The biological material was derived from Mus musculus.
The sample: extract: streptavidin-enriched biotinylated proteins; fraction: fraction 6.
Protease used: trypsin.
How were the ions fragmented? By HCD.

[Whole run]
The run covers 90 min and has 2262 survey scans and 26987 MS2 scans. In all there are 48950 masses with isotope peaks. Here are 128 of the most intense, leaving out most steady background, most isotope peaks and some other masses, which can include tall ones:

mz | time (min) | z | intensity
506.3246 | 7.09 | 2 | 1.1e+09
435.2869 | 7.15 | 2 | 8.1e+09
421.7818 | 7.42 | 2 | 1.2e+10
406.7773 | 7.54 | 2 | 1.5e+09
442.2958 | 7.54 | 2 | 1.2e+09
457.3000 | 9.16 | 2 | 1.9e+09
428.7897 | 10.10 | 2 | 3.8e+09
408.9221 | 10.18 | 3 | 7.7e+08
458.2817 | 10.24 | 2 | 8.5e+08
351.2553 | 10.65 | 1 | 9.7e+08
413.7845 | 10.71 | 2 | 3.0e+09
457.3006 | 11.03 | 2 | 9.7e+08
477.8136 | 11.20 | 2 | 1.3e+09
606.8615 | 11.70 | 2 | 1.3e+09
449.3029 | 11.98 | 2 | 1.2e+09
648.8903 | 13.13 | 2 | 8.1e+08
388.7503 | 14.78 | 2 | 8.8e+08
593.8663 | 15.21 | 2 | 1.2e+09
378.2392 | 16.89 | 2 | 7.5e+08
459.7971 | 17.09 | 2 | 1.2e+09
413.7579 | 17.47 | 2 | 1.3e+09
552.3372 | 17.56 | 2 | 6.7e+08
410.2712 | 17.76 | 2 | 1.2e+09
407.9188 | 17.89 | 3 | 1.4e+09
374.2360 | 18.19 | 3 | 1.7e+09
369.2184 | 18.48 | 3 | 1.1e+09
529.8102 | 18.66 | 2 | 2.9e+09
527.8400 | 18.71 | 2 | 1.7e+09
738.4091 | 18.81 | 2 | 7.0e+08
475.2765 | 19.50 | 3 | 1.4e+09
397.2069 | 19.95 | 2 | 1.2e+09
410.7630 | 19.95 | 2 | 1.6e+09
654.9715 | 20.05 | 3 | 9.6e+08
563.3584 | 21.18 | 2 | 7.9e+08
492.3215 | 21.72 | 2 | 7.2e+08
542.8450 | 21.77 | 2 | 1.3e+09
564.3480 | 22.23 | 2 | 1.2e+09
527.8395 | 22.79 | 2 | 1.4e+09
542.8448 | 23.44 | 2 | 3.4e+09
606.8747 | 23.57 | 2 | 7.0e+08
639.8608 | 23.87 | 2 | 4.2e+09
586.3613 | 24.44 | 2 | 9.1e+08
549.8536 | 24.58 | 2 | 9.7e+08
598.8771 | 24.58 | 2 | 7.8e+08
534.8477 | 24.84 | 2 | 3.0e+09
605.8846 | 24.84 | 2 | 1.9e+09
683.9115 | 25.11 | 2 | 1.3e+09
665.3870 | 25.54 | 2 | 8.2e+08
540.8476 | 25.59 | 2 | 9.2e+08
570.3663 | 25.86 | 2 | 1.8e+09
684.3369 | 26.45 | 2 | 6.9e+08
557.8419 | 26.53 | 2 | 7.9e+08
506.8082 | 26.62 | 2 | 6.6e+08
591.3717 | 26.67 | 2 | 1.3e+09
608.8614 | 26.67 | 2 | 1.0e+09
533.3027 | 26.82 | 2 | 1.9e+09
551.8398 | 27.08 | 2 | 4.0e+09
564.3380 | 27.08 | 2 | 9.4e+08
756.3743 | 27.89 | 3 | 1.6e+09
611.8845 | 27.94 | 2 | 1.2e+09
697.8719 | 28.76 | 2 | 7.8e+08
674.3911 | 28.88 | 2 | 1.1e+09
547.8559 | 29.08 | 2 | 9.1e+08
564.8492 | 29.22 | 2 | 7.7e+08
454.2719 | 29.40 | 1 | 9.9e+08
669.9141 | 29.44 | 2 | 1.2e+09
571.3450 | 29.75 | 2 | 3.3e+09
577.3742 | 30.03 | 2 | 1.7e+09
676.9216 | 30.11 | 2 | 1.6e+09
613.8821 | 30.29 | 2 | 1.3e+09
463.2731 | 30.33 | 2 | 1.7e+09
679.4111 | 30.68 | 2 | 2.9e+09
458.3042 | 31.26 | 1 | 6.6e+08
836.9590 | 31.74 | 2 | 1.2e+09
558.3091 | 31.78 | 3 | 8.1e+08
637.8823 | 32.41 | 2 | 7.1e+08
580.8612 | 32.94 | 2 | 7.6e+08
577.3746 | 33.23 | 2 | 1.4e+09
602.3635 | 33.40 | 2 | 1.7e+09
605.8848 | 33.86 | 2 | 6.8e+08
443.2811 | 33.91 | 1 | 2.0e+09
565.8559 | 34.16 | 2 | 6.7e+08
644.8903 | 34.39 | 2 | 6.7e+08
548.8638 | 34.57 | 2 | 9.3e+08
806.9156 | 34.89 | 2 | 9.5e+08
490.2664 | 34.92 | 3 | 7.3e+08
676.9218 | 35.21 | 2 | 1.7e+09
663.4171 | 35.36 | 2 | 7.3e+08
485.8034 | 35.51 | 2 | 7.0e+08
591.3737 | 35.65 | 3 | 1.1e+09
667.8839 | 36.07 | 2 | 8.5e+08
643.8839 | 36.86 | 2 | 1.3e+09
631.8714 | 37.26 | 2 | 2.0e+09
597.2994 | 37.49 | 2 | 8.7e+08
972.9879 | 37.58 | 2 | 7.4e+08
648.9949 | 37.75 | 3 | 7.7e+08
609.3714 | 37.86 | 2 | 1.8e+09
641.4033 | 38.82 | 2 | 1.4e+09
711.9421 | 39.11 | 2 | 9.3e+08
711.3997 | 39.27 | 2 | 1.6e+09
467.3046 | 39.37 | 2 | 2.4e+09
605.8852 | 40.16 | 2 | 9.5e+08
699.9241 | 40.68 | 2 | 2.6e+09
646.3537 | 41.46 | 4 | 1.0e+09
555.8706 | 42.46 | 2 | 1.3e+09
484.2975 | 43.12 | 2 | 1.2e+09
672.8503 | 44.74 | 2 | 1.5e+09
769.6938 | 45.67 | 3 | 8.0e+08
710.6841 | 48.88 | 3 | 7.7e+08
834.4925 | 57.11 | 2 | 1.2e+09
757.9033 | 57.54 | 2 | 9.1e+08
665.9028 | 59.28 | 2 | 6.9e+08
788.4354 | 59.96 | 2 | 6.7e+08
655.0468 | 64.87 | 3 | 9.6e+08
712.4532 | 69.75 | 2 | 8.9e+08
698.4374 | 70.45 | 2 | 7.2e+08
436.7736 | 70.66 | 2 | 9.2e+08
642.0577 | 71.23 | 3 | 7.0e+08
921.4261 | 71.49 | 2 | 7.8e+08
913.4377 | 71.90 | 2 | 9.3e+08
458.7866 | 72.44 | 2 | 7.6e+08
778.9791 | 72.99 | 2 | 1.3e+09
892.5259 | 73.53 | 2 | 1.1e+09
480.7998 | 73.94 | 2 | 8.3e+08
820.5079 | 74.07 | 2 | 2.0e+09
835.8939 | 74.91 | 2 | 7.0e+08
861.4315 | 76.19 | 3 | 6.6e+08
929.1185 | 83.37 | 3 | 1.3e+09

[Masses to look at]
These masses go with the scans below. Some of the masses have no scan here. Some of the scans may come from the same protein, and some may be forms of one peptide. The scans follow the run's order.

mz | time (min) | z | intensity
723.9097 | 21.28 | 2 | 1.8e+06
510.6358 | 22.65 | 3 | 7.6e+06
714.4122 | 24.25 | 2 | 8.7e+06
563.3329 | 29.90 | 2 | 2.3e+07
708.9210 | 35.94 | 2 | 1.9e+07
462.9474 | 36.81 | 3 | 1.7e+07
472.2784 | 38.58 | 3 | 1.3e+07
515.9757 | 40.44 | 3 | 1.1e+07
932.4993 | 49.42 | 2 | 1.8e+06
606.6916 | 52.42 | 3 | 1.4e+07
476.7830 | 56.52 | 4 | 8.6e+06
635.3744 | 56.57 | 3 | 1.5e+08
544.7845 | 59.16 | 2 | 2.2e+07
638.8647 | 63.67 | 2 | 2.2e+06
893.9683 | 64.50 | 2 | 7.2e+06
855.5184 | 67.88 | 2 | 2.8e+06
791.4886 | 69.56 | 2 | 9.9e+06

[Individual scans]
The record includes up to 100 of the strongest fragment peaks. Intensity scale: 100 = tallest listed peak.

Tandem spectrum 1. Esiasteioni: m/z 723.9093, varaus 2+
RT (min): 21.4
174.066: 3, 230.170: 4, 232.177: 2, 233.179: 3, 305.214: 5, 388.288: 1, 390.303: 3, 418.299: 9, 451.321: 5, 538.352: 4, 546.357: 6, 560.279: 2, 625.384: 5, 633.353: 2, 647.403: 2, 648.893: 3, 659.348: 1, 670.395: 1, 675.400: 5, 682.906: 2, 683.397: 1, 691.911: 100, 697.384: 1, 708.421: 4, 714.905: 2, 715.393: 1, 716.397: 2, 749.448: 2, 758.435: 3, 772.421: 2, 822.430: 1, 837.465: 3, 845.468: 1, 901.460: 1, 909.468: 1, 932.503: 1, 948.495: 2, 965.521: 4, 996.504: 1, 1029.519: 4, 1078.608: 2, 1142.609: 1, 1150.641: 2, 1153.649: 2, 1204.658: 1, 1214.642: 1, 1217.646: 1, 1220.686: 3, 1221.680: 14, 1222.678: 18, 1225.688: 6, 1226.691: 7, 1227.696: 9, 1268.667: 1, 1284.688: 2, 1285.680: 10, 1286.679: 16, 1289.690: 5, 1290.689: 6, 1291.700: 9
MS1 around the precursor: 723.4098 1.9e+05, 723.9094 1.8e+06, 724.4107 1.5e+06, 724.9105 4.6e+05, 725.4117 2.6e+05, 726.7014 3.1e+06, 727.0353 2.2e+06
Fragment ions: {"y1": 451.321, "y2": 538.352, "y3": 625.384, "y4": 772.421, "y5": 901.460, "y6": 1029.519, "b1": 418.299, "b2": 546.357, "b3": 675.400, "b4": 822.430, "b5": 909.468, "b6": 996.504, "y4-CH4SO": 708.421, "y5-CH4SO": 837.465, "y6-CH4SO": 965.521, "b4-CH4SO": 758.435, "b5-CH4SO": 845.468, "b6-CH4SO": 932.503, "a1": 390.303, "a3": 647.403, "p-CH4SO^2": 691.911, "p-H2O^2": 714.905, "p-NH3^2": 715.393, "intact tag": 305.214}
Candidate: (+304.21)-LQEM(+15.99)SSK(+304.21)
How sure: 99%
Source protein: Fatty acid synthase (Fasn, P19096)

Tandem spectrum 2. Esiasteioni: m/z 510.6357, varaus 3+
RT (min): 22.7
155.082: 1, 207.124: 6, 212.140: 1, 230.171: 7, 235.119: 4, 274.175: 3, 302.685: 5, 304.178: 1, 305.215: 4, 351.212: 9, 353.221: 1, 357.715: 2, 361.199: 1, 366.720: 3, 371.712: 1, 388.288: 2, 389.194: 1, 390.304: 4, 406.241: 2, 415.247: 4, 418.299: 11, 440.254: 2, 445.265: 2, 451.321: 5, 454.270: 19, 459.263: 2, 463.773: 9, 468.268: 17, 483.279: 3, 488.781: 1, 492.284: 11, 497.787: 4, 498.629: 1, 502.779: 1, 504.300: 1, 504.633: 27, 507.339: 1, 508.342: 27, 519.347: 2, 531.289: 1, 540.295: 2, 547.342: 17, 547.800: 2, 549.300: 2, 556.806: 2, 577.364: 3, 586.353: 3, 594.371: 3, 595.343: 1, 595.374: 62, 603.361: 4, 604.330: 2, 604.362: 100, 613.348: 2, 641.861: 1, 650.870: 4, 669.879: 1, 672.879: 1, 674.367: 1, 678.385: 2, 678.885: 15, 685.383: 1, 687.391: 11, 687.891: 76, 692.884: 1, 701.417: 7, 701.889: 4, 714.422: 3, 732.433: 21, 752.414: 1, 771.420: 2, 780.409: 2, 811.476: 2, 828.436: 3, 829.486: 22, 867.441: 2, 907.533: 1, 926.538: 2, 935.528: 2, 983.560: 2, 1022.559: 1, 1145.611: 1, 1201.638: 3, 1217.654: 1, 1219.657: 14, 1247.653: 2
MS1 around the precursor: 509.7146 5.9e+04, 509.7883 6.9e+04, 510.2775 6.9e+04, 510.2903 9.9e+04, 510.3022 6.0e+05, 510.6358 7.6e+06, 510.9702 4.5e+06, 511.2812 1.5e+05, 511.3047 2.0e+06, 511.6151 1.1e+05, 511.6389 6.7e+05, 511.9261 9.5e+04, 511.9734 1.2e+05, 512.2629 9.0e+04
Fragment ions: {"y1": 451.321, "y2": 508.342, "y3": 595.374, "y4": 732.433, "y4^2": 366.720, "y5": 829.486, "y5^2": 415.247, "y6": 926.538, "y6^2": 463.773, "y7": 983.560, "y7^2": 492.284, "y8^2": 556.806, "b1": 418.299, "b2": 547.342, "b3": 604.362, "b4": 701.417, "b6": 935.528, "b6^2": 468.268, "b7": 1022.559, "b8^2": 540.295, "y3-H2O": 577.364, "y4-H2O": 714.422, "y4-H2O^2": 357.715, "y5-H2O": 811.476, "y5-H2O^2": 406.241, "y7-H2O^2": 483.279, "y8-H2O^2": 547.800, "b3-H2O": 586.353, "b6-H2O^2": 459.263, "b7-H2O^2": 502.779, "b8-H2O^2": 531.289, "a1": 390.304, "a2": 519.347, "a6": 907.533, "p-H2O^3": 504.633, "internal GP": 155.082, "internal PH-CO": 207.124, "internal PH": 235.119, "internal GPPH": 389.194, "intact tag": 305.215}
Candidate: (+304.21)-LEGPPHSGK(+304.21)
How sure: 99%
Source protein: Vesicle-fusing ATPase (Nsf, P46460)

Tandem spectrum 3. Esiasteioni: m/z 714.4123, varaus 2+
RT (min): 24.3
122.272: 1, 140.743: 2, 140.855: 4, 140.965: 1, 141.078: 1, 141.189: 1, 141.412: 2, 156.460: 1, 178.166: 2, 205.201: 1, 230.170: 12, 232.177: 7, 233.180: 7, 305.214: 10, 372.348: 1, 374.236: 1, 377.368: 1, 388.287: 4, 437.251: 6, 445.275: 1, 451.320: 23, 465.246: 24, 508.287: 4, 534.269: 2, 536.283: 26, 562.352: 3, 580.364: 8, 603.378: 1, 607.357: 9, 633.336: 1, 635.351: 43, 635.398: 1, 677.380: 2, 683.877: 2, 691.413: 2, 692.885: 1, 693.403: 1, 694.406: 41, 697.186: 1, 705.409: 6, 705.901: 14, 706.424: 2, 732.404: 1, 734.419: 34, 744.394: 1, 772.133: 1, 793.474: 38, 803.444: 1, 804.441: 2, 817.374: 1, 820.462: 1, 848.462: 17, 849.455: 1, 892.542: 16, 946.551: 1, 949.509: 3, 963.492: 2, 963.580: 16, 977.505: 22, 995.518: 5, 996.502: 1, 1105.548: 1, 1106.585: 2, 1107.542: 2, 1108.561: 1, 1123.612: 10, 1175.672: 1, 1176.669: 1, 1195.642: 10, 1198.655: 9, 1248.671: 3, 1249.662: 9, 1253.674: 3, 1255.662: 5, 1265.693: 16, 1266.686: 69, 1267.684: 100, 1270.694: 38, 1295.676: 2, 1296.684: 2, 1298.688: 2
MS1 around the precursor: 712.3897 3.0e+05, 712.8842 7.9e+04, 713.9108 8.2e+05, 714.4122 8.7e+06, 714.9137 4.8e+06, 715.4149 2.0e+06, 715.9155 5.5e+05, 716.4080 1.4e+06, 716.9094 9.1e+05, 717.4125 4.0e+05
Fragment ions: {"y1": 451.320, "y2": 580.364, "y3": 694.406, "y4": 793.474, "y5": 892.542, "y6": 963.580, "b1": 465.246, "b2": 536.283, "b3": 635.351, "b4": 734.419, "b5": 848.462, "b6": 977.505, "y2-H2O": 562.352, "y3-NH3": 677.380, "y6-NH3": 946.551, "a1": 437.251, "a2": 508.287, "a3": 607.357, "a4": 706.424, "a5": 820.462, "a6": 949.509, "p-H2O^2": 705.409, "p-NH3^2": 705.901, "intact tag": 305.214}
Candidate: (+304.21)-C(+57.02)AVVNEK(+304.21)
How sure: 99%
Source protein: Vesicle-fusing ATPase (Nsf, P46460)

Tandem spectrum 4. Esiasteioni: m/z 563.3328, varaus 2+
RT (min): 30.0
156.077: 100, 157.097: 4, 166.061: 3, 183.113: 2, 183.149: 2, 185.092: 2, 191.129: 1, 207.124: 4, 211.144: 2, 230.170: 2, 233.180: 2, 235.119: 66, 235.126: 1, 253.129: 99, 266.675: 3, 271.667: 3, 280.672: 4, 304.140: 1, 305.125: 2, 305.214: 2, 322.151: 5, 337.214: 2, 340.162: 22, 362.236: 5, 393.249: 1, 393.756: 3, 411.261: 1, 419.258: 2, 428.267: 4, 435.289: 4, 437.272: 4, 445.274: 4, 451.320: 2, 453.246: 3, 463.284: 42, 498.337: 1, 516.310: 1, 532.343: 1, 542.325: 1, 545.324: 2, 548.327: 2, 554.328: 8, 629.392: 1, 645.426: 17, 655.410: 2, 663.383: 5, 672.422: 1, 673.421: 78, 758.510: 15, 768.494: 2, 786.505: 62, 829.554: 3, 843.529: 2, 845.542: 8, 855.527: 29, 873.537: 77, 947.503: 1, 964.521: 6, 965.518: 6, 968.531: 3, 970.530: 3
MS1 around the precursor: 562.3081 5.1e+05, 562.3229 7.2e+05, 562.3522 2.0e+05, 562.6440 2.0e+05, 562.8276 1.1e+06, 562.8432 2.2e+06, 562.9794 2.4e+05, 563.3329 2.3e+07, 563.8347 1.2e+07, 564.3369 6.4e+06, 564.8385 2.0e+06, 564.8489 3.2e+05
Fragment ions: {"y1": 156.077, "y2": 253.129, "y3": 340.162, "y4": 453.246, "y6": 663.383, "b1": 362.236, "b2": 463.284, "b4": 673.421, "b5": 786.505, "b6": 873.537, "y2-H2O": 235.119, "y3-H2O": 322.151, "b2-H2O": 445.274, "b3-H2O": 542.325, "b4-H2O": 655.410, "b5-H2O": 768.494, "b6-H2O": 855.527, "a2": 435.289, "a3": 532.343, "a4": 645.426, "a5": 758.510, "a6": 845.542, "p-H2O^2": 554.328, "internal SP-CO": 157.097, "internal PL-CO": 183.149, "internal SP": 185.092, "internal PL": 211.144, "internal PLIS": 411.261, "intact tag": 305.214}
Candidate: (+304.21)-GTPLISPH
How sure: 99%
Source protein: Fatty acid synthase (Fasn, P19096)

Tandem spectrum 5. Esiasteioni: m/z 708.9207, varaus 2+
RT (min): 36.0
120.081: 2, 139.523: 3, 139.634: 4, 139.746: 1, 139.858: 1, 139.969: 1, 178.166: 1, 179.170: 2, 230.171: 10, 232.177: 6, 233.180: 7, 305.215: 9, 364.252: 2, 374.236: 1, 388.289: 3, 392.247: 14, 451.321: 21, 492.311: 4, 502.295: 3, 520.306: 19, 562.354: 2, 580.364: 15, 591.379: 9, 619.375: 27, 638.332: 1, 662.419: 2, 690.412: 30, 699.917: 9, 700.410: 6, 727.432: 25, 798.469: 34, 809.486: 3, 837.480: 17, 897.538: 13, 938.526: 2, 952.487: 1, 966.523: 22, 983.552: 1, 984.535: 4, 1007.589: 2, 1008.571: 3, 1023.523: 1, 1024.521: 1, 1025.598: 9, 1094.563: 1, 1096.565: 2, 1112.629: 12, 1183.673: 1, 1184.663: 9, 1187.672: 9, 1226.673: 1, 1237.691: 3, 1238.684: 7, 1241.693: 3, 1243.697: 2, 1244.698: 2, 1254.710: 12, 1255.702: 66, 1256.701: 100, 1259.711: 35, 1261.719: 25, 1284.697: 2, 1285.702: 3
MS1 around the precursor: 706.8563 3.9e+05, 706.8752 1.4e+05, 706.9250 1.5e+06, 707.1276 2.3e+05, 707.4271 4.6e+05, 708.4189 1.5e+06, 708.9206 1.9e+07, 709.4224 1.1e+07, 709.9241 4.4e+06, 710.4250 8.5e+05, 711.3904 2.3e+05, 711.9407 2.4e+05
Fragment ions: {"y1": 451.321, "y2": 580.364, "y3": 727.432, "y4": 798.469, "y5": 897.538, "y6": 1025.598, "b1": 392.247, "b2": 520.306, "b3": 619.375, "b4": 690.412, "b5": 837.480, "b6": 966.523, "y2-H2O": 562.354, "y6-H2O": 1007.589, "y6-NH3": 1008.571, "b2-H2O": 502.295, "a1": 364.252, "a2": 492.311, "a3": 591.379, "a4": 662.419, "a5": 809.486, "a6": 938.526, "p-H2O^2": 699.917, "p-NH3^2": 700.410, "immonium F": 120.081, "intact tag": 305.215}
Candidate: (+304.21)-SQVAFEK(+304.21)
How sure: 99%
Source protein: Vesicle-fusing ATPase (Nsf, P46460)

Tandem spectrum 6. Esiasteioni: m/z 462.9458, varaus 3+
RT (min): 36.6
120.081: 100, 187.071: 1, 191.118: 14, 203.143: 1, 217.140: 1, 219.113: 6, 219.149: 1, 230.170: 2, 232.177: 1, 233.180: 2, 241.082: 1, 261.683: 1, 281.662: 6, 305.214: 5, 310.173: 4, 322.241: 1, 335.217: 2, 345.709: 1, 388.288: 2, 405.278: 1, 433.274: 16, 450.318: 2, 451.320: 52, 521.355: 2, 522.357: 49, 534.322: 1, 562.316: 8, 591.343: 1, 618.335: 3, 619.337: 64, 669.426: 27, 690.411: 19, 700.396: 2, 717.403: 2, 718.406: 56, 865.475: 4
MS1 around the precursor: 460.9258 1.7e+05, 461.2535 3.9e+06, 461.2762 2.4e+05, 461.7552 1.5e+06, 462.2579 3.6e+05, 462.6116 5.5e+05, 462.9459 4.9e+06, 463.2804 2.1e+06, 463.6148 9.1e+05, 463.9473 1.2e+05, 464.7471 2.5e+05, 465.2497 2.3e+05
Fragment ions: {"y1": 451.320, "y2": 522.357, "y2^2": 261.683, "y3": 669.426, "y3^2": 335.217, "b1": 433.274, "b2": 562.316, "b3": 619.337, "b4": 718.406, "b5": 865.475, "b4-H2O": 700.396, "a1": 405.278, "a2": 534.322, "a3": 591.343, "a4": 690.411, "internal EG": 187.071, "internal FA-CO": 191.118, "internal FA": 219.113, "immonium F": 120.081, "intact tag": 305.214}
Candidate: (+304.21)-QEGVFAK(+304.21)
How sure: 99%
Source protein: Fatty acid synthase (Fasn, P19096)

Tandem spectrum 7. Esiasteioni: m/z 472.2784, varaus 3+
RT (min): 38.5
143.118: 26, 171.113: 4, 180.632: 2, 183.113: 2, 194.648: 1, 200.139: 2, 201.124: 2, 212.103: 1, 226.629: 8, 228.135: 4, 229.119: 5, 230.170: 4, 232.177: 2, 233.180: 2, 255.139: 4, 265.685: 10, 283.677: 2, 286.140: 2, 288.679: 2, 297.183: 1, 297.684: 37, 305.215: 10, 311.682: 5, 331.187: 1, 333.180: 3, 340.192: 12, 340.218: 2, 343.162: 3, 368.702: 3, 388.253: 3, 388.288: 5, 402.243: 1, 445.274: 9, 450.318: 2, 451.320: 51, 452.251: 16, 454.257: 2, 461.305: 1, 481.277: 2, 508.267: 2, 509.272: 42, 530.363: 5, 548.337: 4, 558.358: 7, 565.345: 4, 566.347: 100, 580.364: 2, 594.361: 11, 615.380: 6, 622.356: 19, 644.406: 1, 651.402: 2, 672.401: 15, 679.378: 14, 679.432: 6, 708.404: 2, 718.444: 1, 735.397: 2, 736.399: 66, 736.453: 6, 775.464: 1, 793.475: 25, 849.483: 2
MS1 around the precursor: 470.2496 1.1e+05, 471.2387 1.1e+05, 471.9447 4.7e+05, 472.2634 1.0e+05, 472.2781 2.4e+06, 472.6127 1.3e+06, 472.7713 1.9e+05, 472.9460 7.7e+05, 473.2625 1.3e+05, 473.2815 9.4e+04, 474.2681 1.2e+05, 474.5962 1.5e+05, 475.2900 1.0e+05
Fragment ions: {"y1": 451.320, "y2": 566.347, "y2^2": 283.677, "y3": 679.432, "y3^2": 340.218, "y4": 736.453, "y5": 793.475, "b1": 452.251, "b2": 509.272, "b3": 622.356, "b4": 679.378, "b5": 736.399, "b6": 849.483, "y2-H2O": 548.337, "y4-H2O": 718.444, "y5-H2O": 775.464, "y6-NH3^2": 445.274, "b3-CH4SO": 558.358, "b4-CH4SO": 615.380, "b5-CH4SO": 672.401, "a2": 481.277, "a3": 594.361, "a5": 708.404, "internal GI-CO": 143.118, "internal GI": 171.113, "internal LD-CO": 201.124, "internal GIG": 228.135, "internal LD": 229.119, "internal GLD": 286.140, "internal GGLD": 343.162, "intact tag": 305.215}
Candidate: (+304.21)-M(+15.99)GIGGLDK(+304.21)
How sure: 99%
Source protein: Vesicle-fusing ATPase (Nsf, P46460)

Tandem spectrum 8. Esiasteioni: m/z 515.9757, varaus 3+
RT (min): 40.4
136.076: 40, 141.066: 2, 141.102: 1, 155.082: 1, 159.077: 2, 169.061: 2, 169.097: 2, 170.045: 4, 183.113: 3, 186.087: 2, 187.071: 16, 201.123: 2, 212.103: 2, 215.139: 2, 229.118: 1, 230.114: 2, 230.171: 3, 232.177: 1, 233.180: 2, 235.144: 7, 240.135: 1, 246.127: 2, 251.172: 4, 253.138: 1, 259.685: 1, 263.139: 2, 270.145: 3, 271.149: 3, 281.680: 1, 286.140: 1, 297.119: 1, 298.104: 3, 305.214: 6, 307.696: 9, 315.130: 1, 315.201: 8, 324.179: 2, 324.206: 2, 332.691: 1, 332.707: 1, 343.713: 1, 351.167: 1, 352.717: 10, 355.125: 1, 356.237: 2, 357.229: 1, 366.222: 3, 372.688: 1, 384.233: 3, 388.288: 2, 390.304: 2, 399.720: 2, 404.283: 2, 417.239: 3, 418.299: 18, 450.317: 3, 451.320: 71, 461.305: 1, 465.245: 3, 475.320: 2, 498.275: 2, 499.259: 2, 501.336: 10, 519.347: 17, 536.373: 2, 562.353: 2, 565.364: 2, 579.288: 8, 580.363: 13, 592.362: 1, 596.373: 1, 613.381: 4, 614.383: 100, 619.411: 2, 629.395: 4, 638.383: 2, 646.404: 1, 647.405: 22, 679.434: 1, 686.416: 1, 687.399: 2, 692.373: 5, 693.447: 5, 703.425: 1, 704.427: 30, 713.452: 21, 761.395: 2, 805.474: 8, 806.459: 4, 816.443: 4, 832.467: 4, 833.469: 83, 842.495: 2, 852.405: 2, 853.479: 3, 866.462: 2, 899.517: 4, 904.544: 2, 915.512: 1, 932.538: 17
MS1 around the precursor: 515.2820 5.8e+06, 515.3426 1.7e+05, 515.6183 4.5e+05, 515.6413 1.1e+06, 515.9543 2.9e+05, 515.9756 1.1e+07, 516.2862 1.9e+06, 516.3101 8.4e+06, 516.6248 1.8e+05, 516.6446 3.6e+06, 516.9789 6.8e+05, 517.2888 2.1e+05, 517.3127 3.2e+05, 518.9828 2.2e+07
Fragment ions: {"y1": 451.320, "y2": 614.383, "y2^2": 307.696, "y3": 713.452, "y3^2": 357.229, "y4": 842.495, "y5": 899.517, "b1": 418.299, "b2": 519.347, "b3": 647.405, "b4": 704.427, "b5": 833.469, "b6": 932.538, "y2-H2O": 596.373, "b2-H2O": 501.336, "b3-H2O": 629.395, "b4-H2O": 686.416, "b4-NH3": 687.399, "b5-NH3": 816.443, "b6-NH3": 915.512, "a1": 390.304, "a3": 619.411, "a5": 805.474, "a6": 904.544, "internal GE-CO": 159.077, "internal GE-H2O": 169.061, "internal QG": 186.087, "internal GE": 187.071, "internal EV-CO": 201.123, "internal TQ-H2O": 212.103, "internal EV": 229.118, "internal TQ": 230.114, "internal VY-CO": 235.144, "internal VY": 263.139, "internal GEV": 286.140, "internal QGE-H2O": 297.119, "internal QGE": 315.130, "immonium Y": 136.076, "intact tag": 305.214}
Candidate: (+304.21)-LTQGEVYK(+304.21)
How sure: 99%
Source protein: Fatty acid synthase (Fasn, P19096)

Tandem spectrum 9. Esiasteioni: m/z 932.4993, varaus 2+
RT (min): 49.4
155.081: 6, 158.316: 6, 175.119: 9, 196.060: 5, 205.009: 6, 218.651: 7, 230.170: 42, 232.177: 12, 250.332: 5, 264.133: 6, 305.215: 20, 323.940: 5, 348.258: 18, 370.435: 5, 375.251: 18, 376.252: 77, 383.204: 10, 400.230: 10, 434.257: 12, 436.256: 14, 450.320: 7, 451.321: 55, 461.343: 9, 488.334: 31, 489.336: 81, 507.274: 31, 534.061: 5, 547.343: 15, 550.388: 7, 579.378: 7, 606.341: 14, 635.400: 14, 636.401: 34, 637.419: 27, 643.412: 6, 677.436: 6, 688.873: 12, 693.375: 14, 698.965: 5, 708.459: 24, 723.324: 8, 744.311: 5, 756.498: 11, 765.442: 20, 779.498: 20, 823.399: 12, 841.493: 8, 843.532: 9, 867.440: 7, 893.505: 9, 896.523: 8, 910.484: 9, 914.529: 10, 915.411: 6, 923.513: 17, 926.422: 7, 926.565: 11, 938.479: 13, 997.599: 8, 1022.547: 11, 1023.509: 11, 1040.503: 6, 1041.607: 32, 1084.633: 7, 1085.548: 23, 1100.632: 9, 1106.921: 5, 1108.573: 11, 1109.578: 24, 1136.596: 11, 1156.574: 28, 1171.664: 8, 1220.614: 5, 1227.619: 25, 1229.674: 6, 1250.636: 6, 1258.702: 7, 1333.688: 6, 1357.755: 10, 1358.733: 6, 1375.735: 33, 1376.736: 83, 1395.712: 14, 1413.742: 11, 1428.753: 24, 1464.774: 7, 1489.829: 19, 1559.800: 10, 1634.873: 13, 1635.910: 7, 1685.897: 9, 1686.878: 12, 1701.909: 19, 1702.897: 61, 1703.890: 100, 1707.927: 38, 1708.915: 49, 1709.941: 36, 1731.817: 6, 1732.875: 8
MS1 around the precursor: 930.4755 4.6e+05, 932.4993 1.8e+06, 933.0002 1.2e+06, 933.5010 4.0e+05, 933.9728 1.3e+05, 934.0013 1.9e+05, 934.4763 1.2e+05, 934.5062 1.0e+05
Fragment ions: {"y1": 175.119, "y3": 400.230, "y8": 841.493, "y10": 1041.607, "y14": 1428.753, "b1": 436.256, "b5": 823.399, "b7": 1023.509, "b8": 1136.596, "b10": 1250.636, "b12": 1464.774, "y3-NH3": 383.204, "b11-H2O": 1333.688, "intact tag": 305.215}
Candidate: (+304.21)-MGTNDTVIGGTLPQR
How sure: 75%
Runners-up: anything else (25%)
Source protein: Fatty acid synthase (Fasn, P19096), if the peptide is right

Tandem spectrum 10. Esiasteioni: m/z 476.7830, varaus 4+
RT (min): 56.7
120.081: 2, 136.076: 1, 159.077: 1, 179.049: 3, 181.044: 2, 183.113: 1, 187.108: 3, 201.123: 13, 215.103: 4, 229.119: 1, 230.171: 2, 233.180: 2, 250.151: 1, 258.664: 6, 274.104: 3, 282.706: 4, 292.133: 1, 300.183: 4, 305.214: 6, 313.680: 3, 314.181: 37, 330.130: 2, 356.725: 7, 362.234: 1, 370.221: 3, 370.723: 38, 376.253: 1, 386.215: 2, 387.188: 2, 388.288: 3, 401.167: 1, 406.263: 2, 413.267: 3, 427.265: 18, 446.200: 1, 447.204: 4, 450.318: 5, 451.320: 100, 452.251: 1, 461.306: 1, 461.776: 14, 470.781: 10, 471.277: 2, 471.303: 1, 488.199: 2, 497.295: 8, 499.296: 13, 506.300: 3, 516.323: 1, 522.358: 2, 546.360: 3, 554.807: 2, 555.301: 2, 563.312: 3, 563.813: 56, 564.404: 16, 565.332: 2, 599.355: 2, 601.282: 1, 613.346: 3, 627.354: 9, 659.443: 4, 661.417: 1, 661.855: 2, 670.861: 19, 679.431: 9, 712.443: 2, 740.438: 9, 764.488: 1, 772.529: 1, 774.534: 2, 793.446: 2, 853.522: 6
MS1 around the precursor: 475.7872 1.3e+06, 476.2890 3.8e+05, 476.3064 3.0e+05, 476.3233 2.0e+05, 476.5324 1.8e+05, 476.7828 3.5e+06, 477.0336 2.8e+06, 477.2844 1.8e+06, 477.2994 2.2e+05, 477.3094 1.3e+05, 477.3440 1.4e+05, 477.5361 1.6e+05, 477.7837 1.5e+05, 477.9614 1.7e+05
Fragment ions: {"y1": 451.320, "y2": 564.404, "y2^2": 282.706, "y3": 679.431, "b1": 362.234, "b2": 499.296, "b2^2": 250.151, "b3": 627.354, "b3^2": 314.181, "b4": 740.438, "b4^2": 370.723, "b5": 853.522, "b5^2": 427.265, "b6^2": 470.781, "b7^2": 506.300, "b8^2": 563.813, "b9^2": 613.346, "b10^2": 670.861, "y3-H2O": 661.417, "b6-H2O^2": 461.776, "b7-H2O^2": 497.295, "b8-H2O^2": 554.807, "b8-NH3^2": 555.301, "b10-H2O^2": 661.855, "a2": 471.303, "a3": 599.355, "a4": 712.443, "internal SA": 159.077, "internal LS-H2O": 183.113, "internal DV-CO": 187.108, "internal LS": 201.123, "internal DV": 215.103, "internal DI": 229.119, "internal SAD": 274.104, "internal DVD": 330.130, "internal LSAD": 387.188, "internal ADVD": 401.167, "intact tag": 305.214}
Candidate: (+304.21)-GHQLLSADVDIK(+304.21)
How sure: 99%
Source protein: Vesicle-fusing ATPase (Nsf, P46460)

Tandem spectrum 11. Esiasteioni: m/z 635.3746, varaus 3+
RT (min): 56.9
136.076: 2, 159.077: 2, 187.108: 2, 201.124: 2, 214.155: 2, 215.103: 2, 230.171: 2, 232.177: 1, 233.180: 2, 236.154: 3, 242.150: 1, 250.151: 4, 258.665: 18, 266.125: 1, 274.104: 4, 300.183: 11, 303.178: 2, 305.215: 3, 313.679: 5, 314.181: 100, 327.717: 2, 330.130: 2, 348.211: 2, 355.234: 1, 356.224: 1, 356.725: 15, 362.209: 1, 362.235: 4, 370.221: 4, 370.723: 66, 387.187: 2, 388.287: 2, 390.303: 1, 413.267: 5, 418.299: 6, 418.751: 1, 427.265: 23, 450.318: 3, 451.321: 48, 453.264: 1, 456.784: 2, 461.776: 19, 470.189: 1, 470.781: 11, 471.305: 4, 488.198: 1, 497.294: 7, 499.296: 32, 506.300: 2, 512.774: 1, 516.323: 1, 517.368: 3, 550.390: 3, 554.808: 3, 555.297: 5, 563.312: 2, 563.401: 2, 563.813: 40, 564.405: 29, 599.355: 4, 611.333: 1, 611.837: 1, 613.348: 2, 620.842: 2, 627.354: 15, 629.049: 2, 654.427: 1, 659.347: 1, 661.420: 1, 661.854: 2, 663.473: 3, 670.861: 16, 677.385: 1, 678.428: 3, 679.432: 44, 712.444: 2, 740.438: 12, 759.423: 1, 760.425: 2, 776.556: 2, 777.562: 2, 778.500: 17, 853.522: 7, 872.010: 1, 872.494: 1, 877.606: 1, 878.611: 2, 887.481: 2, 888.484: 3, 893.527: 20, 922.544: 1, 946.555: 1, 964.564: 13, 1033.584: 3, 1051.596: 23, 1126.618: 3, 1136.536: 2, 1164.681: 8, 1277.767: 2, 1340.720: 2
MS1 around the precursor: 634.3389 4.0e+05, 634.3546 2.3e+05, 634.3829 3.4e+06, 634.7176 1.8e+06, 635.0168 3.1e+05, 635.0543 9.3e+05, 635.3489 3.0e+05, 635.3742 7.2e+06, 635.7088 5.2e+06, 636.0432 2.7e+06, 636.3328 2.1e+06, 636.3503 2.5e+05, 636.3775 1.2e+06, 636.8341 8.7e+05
Same neutral mass as scan 10, at another charge and at about the same time. Shared peaks include scan 10's b6^2, b7^2, b8^2, b9^2, b10^2, y1, y2 and y3.
Fragment ions: {"y1": 451.321, "y2": 564.405, "y3": 679.432, "y4": 778.500, "y5": 893.527, "y6": 964.564, "y7": 1051.596, "y8": 1164.681, "y9": 1277.767, "b1": 362.235, "b2": 499.296, "b2^2": 250.151, "b3": 627.354, "b3^2": 314.181, "b4": 740.438, "b4^2": 370.723, "b5": 853.522, "b5^2": 427.265, "b6^2": 470.781, "b7^2": 506.300, "b8": 1126.618, "b8^2": 563.813, "b9^2": 613.348, "b10": 1340.720, "b10^2": 670.861, "y3-H2O": 661.420, "y6-H2O": 946.555, "y7-H2O": 1033.584, "b4-NH3^2": 362.209, "b5-NH3^2": 418.751, "b6-H2O": 922.544, "b6-H2O^2": 461.776, "b7-H2O^2": 497.294, "b8-H2O^2": 554.808, "b8-NH3^2": 555.297, "b10-H2O^2": 661.854, "a2": 471.305, "a3": 599.355, "a4": 712.444, "internal SA": 159.077, "internal DV-CO": 187.108, "internal LS": 201.124, "internal QL-CO": 214.155, "internal DV": 215.103, "internal QL": 242.150, "internal HQ": 266.125, "internal SAD": 274.104, "internal DVD": 330.130, "internal QLL": 355.234, "internal LSAD": 387.187, "intact tag": 305.215}
Candidate: (+304.21)-GHQLLSADVDIK(+304.21)
How sure: 99%
Source protein: Vesicle-fusing ATPase (Nsf, P46460)
Probably mixed in: (+304.21)-IPEDQHTLLVK(+304.21) (3+), giving y2 550.390, y3 663.473, b4 759.423, y4 776.556, y5 877.606, b5 887.481

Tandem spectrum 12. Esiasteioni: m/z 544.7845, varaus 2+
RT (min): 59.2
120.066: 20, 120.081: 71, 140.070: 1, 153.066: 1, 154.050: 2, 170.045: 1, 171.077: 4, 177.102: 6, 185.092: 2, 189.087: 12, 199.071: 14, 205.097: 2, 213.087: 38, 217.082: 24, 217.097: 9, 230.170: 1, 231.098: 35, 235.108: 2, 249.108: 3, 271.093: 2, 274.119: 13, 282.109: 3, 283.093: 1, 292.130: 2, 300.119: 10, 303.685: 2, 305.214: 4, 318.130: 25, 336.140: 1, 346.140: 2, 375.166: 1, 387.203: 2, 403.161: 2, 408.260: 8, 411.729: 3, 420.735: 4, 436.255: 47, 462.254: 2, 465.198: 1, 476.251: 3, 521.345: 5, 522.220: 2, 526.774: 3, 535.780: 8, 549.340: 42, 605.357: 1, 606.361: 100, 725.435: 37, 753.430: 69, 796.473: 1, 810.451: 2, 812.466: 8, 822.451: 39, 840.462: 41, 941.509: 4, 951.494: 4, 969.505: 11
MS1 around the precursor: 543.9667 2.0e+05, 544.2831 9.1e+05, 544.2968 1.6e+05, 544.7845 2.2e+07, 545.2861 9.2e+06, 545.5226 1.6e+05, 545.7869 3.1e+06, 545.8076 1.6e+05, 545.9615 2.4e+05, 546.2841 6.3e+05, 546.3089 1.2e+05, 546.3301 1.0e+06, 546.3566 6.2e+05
Fragment ions: {"y1": 120.066, "y2": 249.108, "y3": 336.140, "b1": 436.255, "b2": 549.340, "b3": 606.361, "b4": 753.430, "b5": 840.462, "b6": 969.505, "y2-H2O": 231.098, "y3-H2O": 318.130, "y4-H2O": 465.198, "y5-H2O": 522.220, "b5-H2O": 822.451, "b6-H2O": 951.494, "a1": 408.260, "a2": 521.345, "a4": 725.435, "a5": 812.466, "a6": 941.509, "p-H2O^2": 535.780, "internal GF-CO": 177.102, "internal SE-CO": 189.087, "internal SE-H2O": 199.071, "internal GF": 205.097, "internal SE": 217.082, "internal FS-H2O": 217.097, "internal FS": 235.108, "internal GFS-H2O": 274.119, "internal GFS": 292.130, "immonium F": 120.081, "intact tag": 305.214}
Candidate: (+304.21)-MIGFSET
How sure: 99%
Source protein: Vesicle-fusing ATPase (Nsf, P46460)

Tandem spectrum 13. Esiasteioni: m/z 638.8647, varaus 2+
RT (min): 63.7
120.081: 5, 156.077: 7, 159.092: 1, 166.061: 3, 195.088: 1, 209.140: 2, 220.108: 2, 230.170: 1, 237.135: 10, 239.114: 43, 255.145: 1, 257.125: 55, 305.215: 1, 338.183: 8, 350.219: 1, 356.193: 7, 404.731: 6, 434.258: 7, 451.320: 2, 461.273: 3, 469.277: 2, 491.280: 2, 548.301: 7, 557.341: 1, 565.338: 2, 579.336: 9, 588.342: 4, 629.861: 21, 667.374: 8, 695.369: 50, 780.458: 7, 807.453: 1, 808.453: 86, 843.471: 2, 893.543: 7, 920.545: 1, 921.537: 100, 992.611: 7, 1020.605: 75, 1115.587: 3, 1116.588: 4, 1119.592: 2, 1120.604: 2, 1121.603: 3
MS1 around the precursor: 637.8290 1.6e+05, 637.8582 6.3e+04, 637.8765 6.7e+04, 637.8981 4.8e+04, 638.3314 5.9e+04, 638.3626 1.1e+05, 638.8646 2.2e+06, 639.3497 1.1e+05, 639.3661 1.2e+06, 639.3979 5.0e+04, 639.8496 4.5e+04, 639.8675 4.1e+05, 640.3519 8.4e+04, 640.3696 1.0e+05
Fragment ions: {"y2": 257.125, "y3": 356.193, "y4": 469.277, "y8": 843.471, "b1": 434.258, "b2": 491.280, "b3": 548.301, "b4": 695.369, "b5": 808.453, "b6": 921.537, "b7": 1020.605, "b8^2": 579.336, "y2-H2O": 239.114, "y3-H2O": 338.183, "a4": 667.374, "a5": 780.458, "a6": 893.543, "a7": 992.611, "p-H2O^2": 629.861, "internal VH-CO": 209.140, "internal VH": 237.135, "internal LVH": 350.219, "immonium F": 120.081, "intact tag": 305.215}
Candidate: (+304.21)-EGGFLLVHT
How sure: 99%
Source protein: Fatty acid synthase (Fasn, P19096)

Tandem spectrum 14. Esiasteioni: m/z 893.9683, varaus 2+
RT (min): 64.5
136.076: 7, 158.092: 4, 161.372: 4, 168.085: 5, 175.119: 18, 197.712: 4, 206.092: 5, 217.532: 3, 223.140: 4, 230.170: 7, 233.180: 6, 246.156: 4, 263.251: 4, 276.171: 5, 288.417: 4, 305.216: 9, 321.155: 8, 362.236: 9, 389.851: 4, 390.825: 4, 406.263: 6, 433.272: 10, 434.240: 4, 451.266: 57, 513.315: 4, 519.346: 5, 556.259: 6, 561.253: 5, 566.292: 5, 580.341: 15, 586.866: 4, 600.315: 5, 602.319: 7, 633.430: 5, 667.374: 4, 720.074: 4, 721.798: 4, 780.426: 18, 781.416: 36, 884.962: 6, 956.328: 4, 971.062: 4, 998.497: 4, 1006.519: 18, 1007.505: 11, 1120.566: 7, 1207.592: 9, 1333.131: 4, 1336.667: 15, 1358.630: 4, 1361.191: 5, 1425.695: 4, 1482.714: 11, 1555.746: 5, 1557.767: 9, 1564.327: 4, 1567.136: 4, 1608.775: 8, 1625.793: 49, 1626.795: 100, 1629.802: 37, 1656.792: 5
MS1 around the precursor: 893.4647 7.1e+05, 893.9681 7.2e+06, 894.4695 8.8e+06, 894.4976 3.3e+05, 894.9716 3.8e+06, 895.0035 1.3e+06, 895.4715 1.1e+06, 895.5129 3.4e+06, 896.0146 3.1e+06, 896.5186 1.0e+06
Fragment ions: {"y1": 175.119, "y3": 451.266, "y4": 566.292, "y6": 780.426, "y8": 1006.519, "y9": 1120.566, "y10": 1207.592, "y12": 1425.695, "b1": 362.236, "b2": 433.272, "b3": 580.341, "b4": 667.374, "b5": 781.416, "b7": 1007.505, "b10": 1336.667, "y1-NH3": 158.092, "y2-NH3": 321.155, "y3-NH3": 434.240, "p-H2O^2": 884.962, "internal PETLD": 556.259, "immonium Y": 136.076, "intact tag": 305.216}
Candidate: (+304.21)-GAFSNPETLDLYR
How sure: 99%
Source protein: Acetoacetyl-CoA synthetase (Aacs, Q9D2R0)

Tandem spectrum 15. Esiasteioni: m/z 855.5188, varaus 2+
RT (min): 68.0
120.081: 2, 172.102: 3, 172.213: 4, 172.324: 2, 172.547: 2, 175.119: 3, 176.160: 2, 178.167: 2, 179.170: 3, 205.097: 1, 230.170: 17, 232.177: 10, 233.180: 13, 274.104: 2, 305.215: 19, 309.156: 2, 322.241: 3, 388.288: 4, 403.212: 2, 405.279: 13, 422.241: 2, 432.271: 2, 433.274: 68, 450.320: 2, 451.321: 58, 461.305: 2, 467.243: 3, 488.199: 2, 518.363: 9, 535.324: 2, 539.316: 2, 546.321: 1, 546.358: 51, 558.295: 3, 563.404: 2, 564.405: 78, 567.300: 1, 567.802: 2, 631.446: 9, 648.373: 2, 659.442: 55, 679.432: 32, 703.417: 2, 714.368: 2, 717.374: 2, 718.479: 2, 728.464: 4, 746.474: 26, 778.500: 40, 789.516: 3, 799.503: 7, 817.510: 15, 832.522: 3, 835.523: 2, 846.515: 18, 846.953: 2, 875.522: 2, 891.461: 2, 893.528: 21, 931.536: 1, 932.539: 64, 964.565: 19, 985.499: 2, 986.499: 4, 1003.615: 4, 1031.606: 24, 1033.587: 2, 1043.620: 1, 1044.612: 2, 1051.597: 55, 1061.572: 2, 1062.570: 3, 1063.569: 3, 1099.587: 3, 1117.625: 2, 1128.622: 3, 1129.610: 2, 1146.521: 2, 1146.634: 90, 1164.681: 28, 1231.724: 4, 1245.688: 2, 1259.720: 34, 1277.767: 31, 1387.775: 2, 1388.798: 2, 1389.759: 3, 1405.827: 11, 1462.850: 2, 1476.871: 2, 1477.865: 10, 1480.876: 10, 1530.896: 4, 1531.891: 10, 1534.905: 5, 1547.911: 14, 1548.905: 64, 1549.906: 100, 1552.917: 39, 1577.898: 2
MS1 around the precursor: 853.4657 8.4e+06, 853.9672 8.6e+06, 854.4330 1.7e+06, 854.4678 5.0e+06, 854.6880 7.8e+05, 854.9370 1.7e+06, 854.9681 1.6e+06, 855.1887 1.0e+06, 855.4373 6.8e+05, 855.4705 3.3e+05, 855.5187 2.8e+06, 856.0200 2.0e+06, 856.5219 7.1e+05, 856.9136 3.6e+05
Relative to scan 11, the neutral mass is about 194.08 Da lighter. The peaks in common include that scan's y2, y3, y4, y5, y6, y7, y8 and y9. Moved by the same mass: that scan's b3 to 433.274 (b1 here), b4 to 546.358 (b2 here), b5 to 659.442 (b3 here), b8 to 932.539 (b6 here), b10 to 1146.634 (b8 here).
Fragment ions: {"y1": 451.321, "y2": 564.405, "y3": 679.432, "y4": 778.500, "y5": 893.528, "y6": 964.565, "y7": 1051.597, "y8": 1164.681, "y9": 1277.767, "b1": 433.274, "b2": 546.358, "b3": 659.442, "b4": 746.474, "b5": 817.510, "b6": 932.539, "b7": 1031.606, "b8": 1146.634, "b9": 1259.720, "y5-H2O": 875.522, "y7-H2O": 1033.587, "b4-H2O": 728.464, "b5-H2O": 799.503, "b8-H2O": 1128.622, "b8-NH3": 1129.610, "a1": 405.279, "a2": 518.363, "a3": 631.446, "a4": 718.479, "a5": 789.516, "a7": 1003.615, "a9": 1231.724, "p-H2O^2": 846.515, "internal SAD": 274.104, "intact tag": 305.215}
Candidate: (+304.21)-QLLSADVDIK(+304.21)
How sure: 99%
Source protein: Vesicle-fusing ATPase (Nsf, P46460)

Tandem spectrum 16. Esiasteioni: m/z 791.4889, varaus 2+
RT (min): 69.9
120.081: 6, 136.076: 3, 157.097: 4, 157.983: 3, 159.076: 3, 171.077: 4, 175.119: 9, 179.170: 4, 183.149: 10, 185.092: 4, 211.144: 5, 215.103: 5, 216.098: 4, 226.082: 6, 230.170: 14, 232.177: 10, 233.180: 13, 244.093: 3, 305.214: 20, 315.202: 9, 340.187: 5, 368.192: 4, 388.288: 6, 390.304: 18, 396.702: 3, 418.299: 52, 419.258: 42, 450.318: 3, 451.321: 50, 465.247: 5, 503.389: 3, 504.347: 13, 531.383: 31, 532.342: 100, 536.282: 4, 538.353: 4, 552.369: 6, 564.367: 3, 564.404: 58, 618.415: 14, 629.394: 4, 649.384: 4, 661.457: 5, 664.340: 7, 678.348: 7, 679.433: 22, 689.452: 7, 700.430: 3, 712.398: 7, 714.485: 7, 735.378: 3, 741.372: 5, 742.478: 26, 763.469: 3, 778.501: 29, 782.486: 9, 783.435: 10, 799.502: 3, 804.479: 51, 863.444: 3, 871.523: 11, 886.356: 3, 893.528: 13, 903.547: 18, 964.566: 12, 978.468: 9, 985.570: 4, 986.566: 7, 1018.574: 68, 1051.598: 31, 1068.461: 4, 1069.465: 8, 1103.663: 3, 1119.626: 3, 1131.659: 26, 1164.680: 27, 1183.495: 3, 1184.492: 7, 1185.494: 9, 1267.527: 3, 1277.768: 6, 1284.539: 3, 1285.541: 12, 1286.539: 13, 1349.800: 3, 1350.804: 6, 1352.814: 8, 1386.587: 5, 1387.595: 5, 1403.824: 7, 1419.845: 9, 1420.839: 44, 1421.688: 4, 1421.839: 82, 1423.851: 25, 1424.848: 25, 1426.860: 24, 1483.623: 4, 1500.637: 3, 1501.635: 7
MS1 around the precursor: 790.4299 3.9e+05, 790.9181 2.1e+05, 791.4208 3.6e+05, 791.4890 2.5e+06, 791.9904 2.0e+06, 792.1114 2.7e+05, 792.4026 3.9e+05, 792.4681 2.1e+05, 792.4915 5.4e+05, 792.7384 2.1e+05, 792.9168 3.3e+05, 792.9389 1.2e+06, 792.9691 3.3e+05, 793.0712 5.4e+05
Relative to scan 15, the neutral mass is about 128.06 Da lighter. Shared peaks include that scan's y1, y2, y3, y4, y5, y6, y7 and y8. Shifted by that mass: that scan's b2 to 418.299 (b1 here), b3 to 531.383 (b2 here), b4 to 618.415 (b3 here), b5 to 689.452 (b4 here), b6 to 804.479 (b5 here).
Fragment ions: {"y1": 451.321, "y2": 564.404, "y3": 679.433, "y4": 778.501, "y5": 893.528, "y6": 964.566, "y7": 1051.598, "y8": 1164.680, "b1": 418.299, "b2": 531.383, "b3": 618.415, "b4": 689.452, "b5": 804.479, "b6": 903.547, "b7": 1018.574, "b8": 1131.659, "a1": 390.304, "a2": 503.389, "a4": 661.457, "a8": 1103.663, "p-H2O^2": 782.486, "internal SA": 159.076, "internal DV": 215.103, "intact tag": 305.214}
Candidate: (+304.21)-LLSADVDIK(+304.21)
How sure: 99%
Source protein: Vesicle-fusing ATPase (Nsf, P46460)

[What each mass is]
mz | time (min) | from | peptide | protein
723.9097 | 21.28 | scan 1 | (+304.21)-LQEM(+15.99)SSK(+304.21) | Fasn
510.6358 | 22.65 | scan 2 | (+304.21)-LEGPPHSGK(+304.21) | Nsf
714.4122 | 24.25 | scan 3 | (+304.21)-C(+57.02)AVVNEK(+304.21) | Nsf
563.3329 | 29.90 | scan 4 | (+304.21)-GTPLISPH | Fasn
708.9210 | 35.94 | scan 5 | (+304.21)-SQVAFEK(+304.21) | Nsf
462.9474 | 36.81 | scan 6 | (+304.21)-QEGVFAK(+304.21) | Fasn
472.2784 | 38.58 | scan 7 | (+304.21)-M(+15.99)GIGGLDK(+304.21) | Nsf
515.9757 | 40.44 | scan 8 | (+304.21)-LTQGEVYK(+304.21) | Fasn
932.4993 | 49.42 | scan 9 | (+304.21)-MGTNDTVIGGTLPQR (uncertain) | Fasn, if the peptide is right
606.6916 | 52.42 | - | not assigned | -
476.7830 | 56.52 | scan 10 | (+304.21)-GHQLLSADVDIK(+304.21) | Nsf
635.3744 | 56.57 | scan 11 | (+304.21)-GHQLLSADVDIK(+304.21) | Nsf
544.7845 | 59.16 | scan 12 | (+304.21)-MIGFSET | Nsf
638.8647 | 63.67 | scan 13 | (+304.21)-EGGFLLVHT | Fasn
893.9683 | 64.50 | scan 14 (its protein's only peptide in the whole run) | (+304.21)-GAFSNPETLDLYR | Aacs (rests on one peptide)
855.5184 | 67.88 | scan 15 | (+304.21)-QLLSADVDIK(+304.21) | Nsf
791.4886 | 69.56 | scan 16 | (+304.21)-LLSADVDIK(+304.21) | Nsf

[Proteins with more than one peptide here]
- Scans 1, 4, 6, 8 and 13: 5 peptides of Fatty acid synthase (Fasn, P19096). These scans cover residues 667-673, 826-833, 986-993, 1333-1341 and 2181-2187 of its 2504 residues. Scan 9 may belong here too.
- Scans 2, 3, 5, 7, 10, 11, 12, 15 and 16: 8 peptides of Vesicle-fusing ATPase (Nsf, P46460). These scans cover residues 21-27, 181-187, 218-225, 416-427, 541-549 and 573-579 of its 744 residues.